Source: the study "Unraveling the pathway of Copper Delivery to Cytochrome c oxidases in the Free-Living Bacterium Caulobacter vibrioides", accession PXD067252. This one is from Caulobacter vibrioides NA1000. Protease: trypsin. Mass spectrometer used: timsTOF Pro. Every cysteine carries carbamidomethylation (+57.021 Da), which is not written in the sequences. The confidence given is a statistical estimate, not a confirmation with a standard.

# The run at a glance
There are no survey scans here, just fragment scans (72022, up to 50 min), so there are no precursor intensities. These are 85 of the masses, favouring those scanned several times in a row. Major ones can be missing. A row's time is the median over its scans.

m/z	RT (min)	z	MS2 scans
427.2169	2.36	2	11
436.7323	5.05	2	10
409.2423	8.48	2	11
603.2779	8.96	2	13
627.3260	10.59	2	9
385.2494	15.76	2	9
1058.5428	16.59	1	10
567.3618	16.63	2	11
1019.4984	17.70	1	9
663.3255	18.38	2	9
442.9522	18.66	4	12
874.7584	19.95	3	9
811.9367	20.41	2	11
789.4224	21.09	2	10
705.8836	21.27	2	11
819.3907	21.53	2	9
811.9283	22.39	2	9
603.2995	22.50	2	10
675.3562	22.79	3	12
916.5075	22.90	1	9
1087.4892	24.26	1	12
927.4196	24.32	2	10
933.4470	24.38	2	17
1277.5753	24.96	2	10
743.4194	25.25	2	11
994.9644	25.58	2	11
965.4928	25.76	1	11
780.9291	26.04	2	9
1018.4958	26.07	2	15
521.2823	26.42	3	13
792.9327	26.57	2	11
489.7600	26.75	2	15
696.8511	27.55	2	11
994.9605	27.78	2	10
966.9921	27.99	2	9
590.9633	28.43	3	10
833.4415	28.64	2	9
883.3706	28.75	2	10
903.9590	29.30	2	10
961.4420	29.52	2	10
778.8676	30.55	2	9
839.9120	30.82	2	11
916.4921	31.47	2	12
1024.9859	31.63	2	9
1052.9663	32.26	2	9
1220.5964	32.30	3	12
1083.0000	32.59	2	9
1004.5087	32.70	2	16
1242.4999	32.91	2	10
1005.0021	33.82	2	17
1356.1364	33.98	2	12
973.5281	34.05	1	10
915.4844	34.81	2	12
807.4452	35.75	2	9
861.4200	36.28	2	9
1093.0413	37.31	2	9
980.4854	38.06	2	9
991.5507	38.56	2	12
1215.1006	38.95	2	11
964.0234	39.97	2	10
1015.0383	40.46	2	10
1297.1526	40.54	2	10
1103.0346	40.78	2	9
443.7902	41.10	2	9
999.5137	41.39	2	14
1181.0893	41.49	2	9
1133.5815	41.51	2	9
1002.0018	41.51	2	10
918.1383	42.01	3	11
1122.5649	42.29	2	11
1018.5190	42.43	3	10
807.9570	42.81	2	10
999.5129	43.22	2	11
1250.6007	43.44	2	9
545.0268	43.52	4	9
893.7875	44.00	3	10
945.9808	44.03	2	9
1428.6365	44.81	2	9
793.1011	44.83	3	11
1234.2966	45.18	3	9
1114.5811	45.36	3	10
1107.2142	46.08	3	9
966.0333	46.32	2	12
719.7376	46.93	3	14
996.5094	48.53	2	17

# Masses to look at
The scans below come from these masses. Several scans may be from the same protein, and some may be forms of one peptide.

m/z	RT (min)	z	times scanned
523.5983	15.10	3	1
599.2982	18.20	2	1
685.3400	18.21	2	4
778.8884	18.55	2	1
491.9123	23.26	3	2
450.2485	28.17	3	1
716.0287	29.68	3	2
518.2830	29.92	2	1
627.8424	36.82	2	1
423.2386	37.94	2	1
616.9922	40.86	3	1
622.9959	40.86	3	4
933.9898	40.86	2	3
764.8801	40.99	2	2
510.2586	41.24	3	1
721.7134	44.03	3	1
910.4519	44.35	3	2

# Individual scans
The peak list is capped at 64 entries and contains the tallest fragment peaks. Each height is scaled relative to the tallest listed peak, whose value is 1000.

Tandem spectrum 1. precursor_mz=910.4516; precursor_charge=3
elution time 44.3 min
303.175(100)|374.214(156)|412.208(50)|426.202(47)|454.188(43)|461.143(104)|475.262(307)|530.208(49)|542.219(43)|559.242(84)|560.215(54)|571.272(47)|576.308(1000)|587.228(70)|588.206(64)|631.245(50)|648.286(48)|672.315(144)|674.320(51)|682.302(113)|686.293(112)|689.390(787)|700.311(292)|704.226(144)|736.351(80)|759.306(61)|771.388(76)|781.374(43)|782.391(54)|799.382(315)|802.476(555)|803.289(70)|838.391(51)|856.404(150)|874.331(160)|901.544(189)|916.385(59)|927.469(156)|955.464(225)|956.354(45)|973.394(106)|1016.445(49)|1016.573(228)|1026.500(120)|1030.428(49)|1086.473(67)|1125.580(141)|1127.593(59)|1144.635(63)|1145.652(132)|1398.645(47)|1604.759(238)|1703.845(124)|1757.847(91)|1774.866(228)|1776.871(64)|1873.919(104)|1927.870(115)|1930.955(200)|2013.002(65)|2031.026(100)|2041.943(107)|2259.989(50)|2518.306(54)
Assignments:
y3+ 303.18
y4+ 374.21
int(CNAD) 461.14
y5+ 475.26
b5+ 530.21
y6+ 576.31
b6+ 587.23
a7+ 672.32
b7-H2O+ 682.30
y7+ 689.39
b7+ 700.31
a8+ 771.39
b8-H2O+ 781.37
b8+ 799.38
y8+ 802.48
b9-H2O+ 838.39
b9+ 856.40
y9+ 901.54
a10+ 927.47
b10+ 955.46
y10+ 1016.57
b11+ 1026.50
b12+ 1125.58
y11-NH3+ 1127.59
y11+ 1144.64
y15+ 1604.76
y16+ 1703.85
y17-NH3+ 1757.85
y17+ 1774.87
y18+ 1873.92
b19+ 1927.87
y19+ 1930.96
y20-NH3+ 2013.00
Likeliest peptide: LDEGDGIVGVAVCNADQDVLLTTAAGR (0.99)

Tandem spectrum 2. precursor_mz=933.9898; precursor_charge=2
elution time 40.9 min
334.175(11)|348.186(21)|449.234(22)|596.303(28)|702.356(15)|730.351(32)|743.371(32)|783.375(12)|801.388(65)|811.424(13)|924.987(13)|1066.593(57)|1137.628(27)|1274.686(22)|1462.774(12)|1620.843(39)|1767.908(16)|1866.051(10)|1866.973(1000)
Assignments:
b3+ 334.18
y4+ 348.19
y5+ 449.23
y6+ 596.30
a7+ 702.36
b7+ 730.35
y7+ 743.37
b8-H2O+ 783.38
b8+ 801.39
parent-H2O++ 924.99
y10+ 1066.59
y11+ 1137.63
y12+ 1274.69
y14+ 1462.77
y16+ 1620.84
y17+ 1767.91
parent+ 1866.97
Likeliest peptide: VFSASTHAPLLFFTSGGK (0.99)

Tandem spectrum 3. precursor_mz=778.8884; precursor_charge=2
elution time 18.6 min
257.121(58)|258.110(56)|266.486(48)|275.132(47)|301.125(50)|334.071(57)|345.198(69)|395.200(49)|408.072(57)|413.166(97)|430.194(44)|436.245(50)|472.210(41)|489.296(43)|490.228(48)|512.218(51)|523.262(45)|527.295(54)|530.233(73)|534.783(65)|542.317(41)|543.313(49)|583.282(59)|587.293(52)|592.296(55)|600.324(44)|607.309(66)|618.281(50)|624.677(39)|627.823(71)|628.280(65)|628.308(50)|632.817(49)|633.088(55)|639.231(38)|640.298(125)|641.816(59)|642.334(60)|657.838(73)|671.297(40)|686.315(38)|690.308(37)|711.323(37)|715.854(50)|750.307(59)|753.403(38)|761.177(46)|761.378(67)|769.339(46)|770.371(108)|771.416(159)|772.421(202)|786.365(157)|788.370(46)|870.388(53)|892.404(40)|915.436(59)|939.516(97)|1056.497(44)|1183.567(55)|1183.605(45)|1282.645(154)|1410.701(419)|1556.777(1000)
Assignments: no ion series assigned
Likeliest peptide: no peptide assigned

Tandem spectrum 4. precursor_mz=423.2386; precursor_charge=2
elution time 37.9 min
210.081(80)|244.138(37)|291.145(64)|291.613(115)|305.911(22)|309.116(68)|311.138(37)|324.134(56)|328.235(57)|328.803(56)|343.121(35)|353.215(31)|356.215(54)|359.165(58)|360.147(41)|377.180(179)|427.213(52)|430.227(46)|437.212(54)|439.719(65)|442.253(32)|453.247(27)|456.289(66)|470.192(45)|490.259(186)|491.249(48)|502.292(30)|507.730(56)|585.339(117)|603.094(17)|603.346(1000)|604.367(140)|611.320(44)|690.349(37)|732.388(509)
Assignments:
b3+ 356.22
y3-H2O+ 359.17
y3-NH3+ 360.15
y3+ 377.18
y4+ 490.26
y5-H2O+ 585.34
y5+ 603.35
y6+ 732.39
Likeliest peptide: LELLSDR (0.98)

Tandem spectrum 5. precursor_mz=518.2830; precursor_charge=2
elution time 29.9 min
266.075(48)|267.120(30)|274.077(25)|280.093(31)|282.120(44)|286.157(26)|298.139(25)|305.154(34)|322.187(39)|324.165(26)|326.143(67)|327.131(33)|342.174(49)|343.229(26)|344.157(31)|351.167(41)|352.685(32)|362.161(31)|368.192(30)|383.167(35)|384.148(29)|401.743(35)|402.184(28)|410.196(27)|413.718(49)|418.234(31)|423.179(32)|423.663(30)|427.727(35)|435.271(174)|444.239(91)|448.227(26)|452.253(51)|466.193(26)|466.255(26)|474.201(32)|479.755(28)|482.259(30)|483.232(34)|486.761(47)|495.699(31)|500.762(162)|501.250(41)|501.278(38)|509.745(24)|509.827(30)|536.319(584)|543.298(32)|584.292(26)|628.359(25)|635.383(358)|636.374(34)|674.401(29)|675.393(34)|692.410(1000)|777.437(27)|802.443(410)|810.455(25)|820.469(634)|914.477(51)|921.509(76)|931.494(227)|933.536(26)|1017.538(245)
Assignments:
y2+ 322.19
b3-H2O+ 326.14
b3-NH3+ 327.13
b3+ 344.16
b4-H2O+ 383.17
b4-NH3+ 384.15
y3+ 435.27
y8-H2O++ 452.25
y4+ 536.32
y5+ 635.38
y6-H2O+ 674.40
y6-NH3+ 675.39
y6+ 692.41
y7-H2O+ 802.44
y7+ 820.47
y8+ 921.51
Likeliest peptide: NTQGVTIFR (0.99)

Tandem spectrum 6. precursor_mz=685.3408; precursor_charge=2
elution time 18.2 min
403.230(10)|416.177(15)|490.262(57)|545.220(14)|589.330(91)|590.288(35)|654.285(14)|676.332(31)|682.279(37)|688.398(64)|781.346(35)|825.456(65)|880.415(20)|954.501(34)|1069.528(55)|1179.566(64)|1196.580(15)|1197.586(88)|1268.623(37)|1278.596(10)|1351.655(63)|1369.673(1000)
Assignments:
y3+ 403.23
b4+ 416.18
y4+ 490.26
b5+ 545.22
y5+ 589.33
y10-H2O++ 590.29
a6+ 654.29
parent-H2O++ 676.33
b6+ 682.28
y6+ 688.40
b7+ 781.35
y7+ 825.46
b8+ 880.42
y8+ 954.50
y9+ 1069.53
y10-H2O+ 1179.57
y10+ 1197.59
y11+ 1268.62
parent+ 1369.67
Likeliest peptide: TAQDEHVVSVER (0.99)

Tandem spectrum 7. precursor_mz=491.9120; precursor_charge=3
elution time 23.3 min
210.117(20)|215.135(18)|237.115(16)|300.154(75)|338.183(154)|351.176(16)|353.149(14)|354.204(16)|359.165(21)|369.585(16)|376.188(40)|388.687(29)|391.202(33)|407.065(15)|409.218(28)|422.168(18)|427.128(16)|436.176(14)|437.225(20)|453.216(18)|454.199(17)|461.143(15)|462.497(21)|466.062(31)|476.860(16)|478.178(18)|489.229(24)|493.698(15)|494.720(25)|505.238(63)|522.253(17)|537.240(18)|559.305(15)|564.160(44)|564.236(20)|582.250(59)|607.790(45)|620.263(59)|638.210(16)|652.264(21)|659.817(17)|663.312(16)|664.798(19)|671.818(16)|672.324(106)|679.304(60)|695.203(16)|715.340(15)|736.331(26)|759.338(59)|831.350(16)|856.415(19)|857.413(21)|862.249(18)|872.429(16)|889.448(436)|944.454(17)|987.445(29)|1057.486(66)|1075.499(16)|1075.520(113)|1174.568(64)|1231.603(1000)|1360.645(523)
Assignments:
a2+ 215.14
b3+ 300.15
y3-NH3+ 359.17
y3+ 376.19
y6++ 388.69
y4+ 505.24
y11-NH3++ 607.79
y5+ 620.26
y12-H2O++ 671.82
y12-NH3++ 672.32
y6-NH3+ 759.34
y7-NH3+ 872.43
y7+ 889.45
y8-NH3+ 987.45
y9-H2O+ 1057.49
y9+ 1075.52
y10+ 1174.57
y11+ 1231.60
y12+ 1360.65
Likeliest peptide: IEGVADIRDESNR (0.99)

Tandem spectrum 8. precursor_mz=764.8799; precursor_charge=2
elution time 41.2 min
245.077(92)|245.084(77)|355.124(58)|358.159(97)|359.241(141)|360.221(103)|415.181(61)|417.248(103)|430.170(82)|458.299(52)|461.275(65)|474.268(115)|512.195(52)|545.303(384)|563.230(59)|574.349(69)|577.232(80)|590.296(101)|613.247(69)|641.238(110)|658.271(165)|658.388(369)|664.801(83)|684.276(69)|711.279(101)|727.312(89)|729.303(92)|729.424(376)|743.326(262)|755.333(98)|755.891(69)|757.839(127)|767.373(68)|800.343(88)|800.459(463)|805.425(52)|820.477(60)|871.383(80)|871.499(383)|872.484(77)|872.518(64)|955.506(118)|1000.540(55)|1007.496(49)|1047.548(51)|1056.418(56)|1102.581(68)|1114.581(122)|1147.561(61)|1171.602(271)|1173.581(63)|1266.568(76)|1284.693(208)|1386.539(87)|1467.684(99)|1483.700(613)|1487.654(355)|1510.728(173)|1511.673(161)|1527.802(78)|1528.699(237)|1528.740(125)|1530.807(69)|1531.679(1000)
Assignments:
b2+ 245.08
b3+ 358.16
y3+ 359.24
b4+ 415.18
y4+ 474.27
b5-NH3+ 512.20
y5+ 545.30
b6-NH3+ 641.24
b6+ 658.27
y6+ 658.39
b7+ 729.30
y7+ 729.42
b8+ 800.34
y8+ 800.46
b9+ 871.38
y9+ 871.50
y10+ 1000.54
y11+ 1114.58
y12+ 1171.60
y13+ 1284.69
Likeliest peptide: DEIGNEAAALADAIR (0.99)

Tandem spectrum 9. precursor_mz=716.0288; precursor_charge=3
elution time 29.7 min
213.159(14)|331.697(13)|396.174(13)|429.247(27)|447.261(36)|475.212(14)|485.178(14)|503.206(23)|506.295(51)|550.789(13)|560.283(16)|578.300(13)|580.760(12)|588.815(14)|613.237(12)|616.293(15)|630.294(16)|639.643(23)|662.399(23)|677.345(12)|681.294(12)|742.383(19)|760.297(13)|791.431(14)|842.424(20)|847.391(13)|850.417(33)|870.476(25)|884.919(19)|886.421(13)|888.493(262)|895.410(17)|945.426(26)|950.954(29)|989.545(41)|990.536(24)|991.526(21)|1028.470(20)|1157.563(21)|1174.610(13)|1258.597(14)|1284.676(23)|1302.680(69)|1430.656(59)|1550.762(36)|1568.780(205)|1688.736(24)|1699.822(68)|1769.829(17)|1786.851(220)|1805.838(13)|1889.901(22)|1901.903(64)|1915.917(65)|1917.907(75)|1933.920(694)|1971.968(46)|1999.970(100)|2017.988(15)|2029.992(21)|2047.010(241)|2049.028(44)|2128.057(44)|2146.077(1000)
Assignments:
b2+ 213.16
b4-H2O+ 429.25
b4+ 447.26
int(SMHE) 485.18
int(FSMH) 503.21
y4+ 506.30
y9-NH3++ 550.79
b5-H2O+ 560.28
b5+ 578.30
y5+ 662.40
int(PERPYV) 742.38
y14++ 850.42
y7-H2O+ 870.48
y15-H2O++ 884.92
y7+ 888.49
b16++ 950.95
y8+ 989.55
y10+ 1174.61
b11+ 1258.60
y11-H2O+ 1284.68
y11+ 1302.68
y13-H2O+ 1550.76
y13+ 1568.78
y14+ 1699.82
y15-NH3+ 1769.83
y15+ 1786.85
y16-H2O+ 1915.92
y16+ 1933.92
a17+ 1971.97
b17+ 1999.97
y17-NH3+ 2029.99
y17+ 2047.01
parent+ 2146.08
Likeliest peptide: VLFSMHEQGQTPERPYVK (0.99)

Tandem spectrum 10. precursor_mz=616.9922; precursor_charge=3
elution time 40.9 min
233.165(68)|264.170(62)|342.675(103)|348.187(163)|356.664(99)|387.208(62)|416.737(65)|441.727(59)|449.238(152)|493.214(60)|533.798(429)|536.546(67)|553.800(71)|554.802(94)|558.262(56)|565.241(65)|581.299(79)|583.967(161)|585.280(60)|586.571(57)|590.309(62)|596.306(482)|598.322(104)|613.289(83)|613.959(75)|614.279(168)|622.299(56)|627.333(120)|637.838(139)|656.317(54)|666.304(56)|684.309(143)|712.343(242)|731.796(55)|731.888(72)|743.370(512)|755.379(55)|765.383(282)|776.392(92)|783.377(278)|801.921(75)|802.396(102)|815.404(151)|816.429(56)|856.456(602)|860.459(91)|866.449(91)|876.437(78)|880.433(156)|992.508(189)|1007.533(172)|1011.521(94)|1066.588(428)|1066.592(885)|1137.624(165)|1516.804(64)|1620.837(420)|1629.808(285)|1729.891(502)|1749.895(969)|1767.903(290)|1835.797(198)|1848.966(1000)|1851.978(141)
Assignments: no ion series assigned
Likeliest peptide: no confident match

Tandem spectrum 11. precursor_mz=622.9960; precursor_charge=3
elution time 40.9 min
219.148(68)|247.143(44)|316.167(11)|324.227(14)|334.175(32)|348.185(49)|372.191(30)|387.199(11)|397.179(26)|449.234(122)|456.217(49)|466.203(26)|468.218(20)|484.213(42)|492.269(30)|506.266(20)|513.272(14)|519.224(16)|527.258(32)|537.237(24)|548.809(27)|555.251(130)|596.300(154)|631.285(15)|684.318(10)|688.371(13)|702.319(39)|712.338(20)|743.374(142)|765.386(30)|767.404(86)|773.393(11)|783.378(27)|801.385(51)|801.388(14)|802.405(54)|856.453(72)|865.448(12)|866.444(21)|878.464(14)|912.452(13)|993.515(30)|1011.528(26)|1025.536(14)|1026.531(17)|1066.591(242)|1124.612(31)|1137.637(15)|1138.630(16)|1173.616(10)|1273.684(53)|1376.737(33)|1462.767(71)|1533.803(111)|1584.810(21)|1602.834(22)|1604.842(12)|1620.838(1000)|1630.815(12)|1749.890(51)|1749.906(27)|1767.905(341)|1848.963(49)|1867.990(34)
The same neutral mass as scan 2, in a different charge state and at about the same time. Recurring here: that scan's y5+, y6+, y7+, y10+, y11+, y14+, y16+ and y17+.
Assignments:
a2+ 219.15
b2+ 247.14
b3-H2O+ 316.17
int(PLL) 324.23
b3+ 334.18
y4+ 348.19
y7++ 372.19
b4-H2O+ 387.20
int(ASTH) 397.18
y5+ 449.23
b10++ 506.27
y6+ 596.30
y13++ 688.37
b7-H2O+ 712.34
y7+ 743.37
y15++ 767.40
a8+ 773.39
b8-H2O+ 783.38
b8+ 801.39
y16-NH3++ 802.41
y8+ 856.45
b10-H2O+ 993.52
b10+ 1011.53
y10+ 1066.59
b11+ 1124.61
y11+ 1137.64
y11+ 13C 1138.63
y14+ 1462.77
y15+ 1533.80
y16-H2O+ 1602.83
y16+ 1620.84
y17-H2O+ 1749.89
y17+ 1767.91
Likeliest peptide: VFSASTHAPLLFFTSGGK (0.99)

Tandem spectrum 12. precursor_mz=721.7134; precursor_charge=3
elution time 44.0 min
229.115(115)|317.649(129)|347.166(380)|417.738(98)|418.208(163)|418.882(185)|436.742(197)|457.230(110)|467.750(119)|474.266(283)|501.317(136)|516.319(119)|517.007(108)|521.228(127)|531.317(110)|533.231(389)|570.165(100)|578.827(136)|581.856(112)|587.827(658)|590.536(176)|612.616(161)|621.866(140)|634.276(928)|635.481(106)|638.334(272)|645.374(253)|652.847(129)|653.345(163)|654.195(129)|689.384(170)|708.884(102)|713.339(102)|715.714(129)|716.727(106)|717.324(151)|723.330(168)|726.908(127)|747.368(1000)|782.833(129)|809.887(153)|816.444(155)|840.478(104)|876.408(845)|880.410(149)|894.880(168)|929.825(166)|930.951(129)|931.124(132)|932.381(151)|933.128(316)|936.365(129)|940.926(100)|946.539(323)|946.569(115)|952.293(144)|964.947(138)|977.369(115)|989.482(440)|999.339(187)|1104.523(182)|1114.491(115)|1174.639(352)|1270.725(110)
Assignments:
y6++ 317.65
y3+ 347.17
y4+ 418.21
y5+ 533.23
b11-H2O++ 578.83
b11++ 587.83
y6+ 634.28
b13++ 708.88
parent-H2O+++ 715.71
y7+ 747.37
y8+ 876.41
b9+ 946.54
y9+ 989.48
y10+ 1104.52
b11+ 1174.64
Likeliest peptide: IASDHLPLVIDLEITDAGDR (0.90)

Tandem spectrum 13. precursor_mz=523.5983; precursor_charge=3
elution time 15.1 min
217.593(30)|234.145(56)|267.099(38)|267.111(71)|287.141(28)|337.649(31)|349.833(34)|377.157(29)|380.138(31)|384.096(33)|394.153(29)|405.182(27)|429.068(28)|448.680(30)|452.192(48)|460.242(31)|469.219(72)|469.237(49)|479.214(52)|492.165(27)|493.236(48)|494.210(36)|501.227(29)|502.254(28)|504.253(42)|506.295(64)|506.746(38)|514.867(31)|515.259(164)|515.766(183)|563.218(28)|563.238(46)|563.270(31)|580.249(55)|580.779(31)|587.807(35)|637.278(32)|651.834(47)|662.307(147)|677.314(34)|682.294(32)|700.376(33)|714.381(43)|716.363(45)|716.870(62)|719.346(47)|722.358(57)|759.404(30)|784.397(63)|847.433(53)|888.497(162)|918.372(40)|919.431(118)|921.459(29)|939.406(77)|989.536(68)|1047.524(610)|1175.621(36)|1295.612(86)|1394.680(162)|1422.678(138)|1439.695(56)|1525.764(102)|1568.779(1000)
Against scan 9, the neutral mass is about 577.29 Da lighter. Recurring here: that scan's y4+, y7+ and y8+. Shifted by that mass, divided by the ion's charge: that scan's b16++ to 662.31 (b11++ here), b17+ to 1422.68 (b12+ here).
Assignments:
b4-H2O++ 217.59
b2+ 267.11
b3-H2O+ 377.16
b4+ 452.19
y4+ 506.30
b5-NH3+ 563.22
b5+ 580.25
b10++ 580.78
y10++ 587.81
y11++ 651.83
b11++ 662.31
y12++ 716.36
y12++ 13C 716.87
y7+ 888.50
y8+ 989.54
a12+ 1394.68
b12+ 1422.68
parent+ 1568.78
Likeliest peptide: HEQGQTPERPYVK (0.99)

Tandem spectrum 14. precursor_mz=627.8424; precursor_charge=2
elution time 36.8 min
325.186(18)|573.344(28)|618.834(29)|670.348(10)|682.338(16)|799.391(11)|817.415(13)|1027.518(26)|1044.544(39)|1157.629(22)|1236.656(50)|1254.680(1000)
Assignments:
b3+ 325.19
y4+ 573.34
parent-H2O++ 618.83
b6+ 682.34
y6+ 817.42
y8-NH3+ 1027.52
y8+ 1044.54
y9+ 1157.63
parent+ 1254.68
Likeliest peptide: PINIEDELRR (0.99)

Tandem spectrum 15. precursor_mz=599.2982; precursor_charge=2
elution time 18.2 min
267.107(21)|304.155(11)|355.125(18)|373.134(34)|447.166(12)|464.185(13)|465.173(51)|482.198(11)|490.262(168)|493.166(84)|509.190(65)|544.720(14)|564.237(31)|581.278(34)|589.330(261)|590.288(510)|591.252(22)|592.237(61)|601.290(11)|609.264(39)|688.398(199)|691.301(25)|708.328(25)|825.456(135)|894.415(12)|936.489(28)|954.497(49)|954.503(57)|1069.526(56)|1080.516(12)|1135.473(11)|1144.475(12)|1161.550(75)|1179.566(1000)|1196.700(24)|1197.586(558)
Relative to scan 6, this peptide measures about 172.09 Da lighter. The peaks in common include that scan's y4+, y5+, y6+, y7+, y8+ and y9+. Shifted by that mass: that scan's b5+ to 373.13 (b3+ here), b7+ to 609.26 (b5+ here), b8+ to 708.33 (b6+ here).
Assignments:
int(EH) 267.11
b3-H2O+ 355.13
b3+ 373.13
y4+ 490.26
b4-NH3+ 493.17
y5+ 589.33
parent-H2O++ 590.29
b5-H2O+ 591.25
b5-NH3+ 592.24
b5+ 609.26
y6+ 688.40
b6-NH3+ 691.30
b6+ 708.33
y7+ 825.46
y8-H2O+ 936.49
y8+ 954.50
y9+ 1069.53
parent+ 1197.59
Likeliest peptide: QDEHVVSVER (0.99)

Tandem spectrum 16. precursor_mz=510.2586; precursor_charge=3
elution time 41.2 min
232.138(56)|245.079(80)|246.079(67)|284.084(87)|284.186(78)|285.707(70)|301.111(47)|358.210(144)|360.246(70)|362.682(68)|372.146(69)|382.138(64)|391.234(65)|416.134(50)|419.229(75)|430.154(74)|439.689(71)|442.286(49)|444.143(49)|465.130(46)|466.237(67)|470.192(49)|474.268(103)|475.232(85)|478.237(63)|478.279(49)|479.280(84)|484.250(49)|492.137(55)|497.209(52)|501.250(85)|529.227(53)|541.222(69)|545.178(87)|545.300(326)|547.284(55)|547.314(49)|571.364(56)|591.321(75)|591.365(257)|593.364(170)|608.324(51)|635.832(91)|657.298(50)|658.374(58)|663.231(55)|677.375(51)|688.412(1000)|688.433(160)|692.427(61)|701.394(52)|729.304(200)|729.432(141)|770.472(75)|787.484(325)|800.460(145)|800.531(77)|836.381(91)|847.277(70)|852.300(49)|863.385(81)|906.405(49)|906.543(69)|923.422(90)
The same neutral mass as scan 8, at another charge and at about the same time. The peaks in common include scan 8's b2+, b7+, y4+, y5+, y7+ and y8+.
Assignments:
b2+ 245.08
y4+ 474.27
b5+ 529.23
y5+ 545.30
b7+ 729.30
y7+ 729.43
y8+ 800.46
Likeliest peptide: DEIGNEAAALADAIR (0.90)

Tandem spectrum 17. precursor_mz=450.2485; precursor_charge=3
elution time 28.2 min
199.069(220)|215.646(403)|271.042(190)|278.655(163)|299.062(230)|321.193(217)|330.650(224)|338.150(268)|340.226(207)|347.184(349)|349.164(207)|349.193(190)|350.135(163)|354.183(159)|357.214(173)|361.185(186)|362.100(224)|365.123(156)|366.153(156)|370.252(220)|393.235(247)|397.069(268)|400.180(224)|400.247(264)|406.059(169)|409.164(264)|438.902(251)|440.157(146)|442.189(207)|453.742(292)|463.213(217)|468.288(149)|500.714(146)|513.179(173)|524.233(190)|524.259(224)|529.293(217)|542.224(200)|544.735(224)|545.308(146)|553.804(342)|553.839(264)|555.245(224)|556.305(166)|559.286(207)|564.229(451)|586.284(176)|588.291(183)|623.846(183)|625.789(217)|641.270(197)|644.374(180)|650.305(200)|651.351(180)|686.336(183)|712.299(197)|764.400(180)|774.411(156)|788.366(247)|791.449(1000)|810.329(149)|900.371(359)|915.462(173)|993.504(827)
Assignments:
y3++ 215.65
int(SDF) 350.14
y7++ 453.74
int(LSDF) 463.21
y4+ 545.31
y9++ 553.80
y5+ 644.37
y6-NH3+ 774.41
y6+ 791.45
y8+ 993.50
Likeliest peptide: NKLSDFVDVRR (0.99)

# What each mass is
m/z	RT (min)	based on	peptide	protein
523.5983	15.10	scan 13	HEQGQTPERPYVK	gyrA
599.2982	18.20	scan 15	QDEHVVSVER	gyrA
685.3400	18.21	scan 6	TAQDEHVVSVER	gyrA
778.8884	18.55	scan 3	unknown	-
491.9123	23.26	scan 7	IEGVADIRDESNR	gyrA
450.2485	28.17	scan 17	NKLSDFVDVRR	gyrA
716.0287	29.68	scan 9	VLFSMHEQGQTPERPYVK	gyrA
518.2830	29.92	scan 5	NTQGVTIFR	gyrA
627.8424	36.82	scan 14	PINIEDELRR	gyrA
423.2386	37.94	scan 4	LELLSDR	gyrA
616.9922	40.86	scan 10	unknown	-
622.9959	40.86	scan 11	VFSASTHAPLLFFTSGGK	gyrA
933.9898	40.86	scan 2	VFSASTHAPLLFFTSGGK	gyrA
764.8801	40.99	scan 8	DEIGNEAAALADAIR	gyrA
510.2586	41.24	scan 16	DEIGNEAAALADAIR	gyrA
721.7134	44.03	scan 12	IASDHLPLVIDLEITDAGDR	Endonuclease/exonuclease/phosphatase family protein (A0A0H3C408)
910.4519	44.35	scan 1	LDEGDGIVGVAVCNADQDVLLTTAAGR	gyrA

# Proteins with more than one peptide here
- Scans 1, 2, 4, 5, 6, 7, 8, 9, 11, 13, 14, 15, 16 and 17: 12 peptides of DNA gyrase subunit A (gyrA, A0A0H3C8L4). These scans cover residues 19-28, 57-74, 294-306, 472-486, 489-495, 581-598, 661-671, 679-705 and 879-899 of its 919 residues.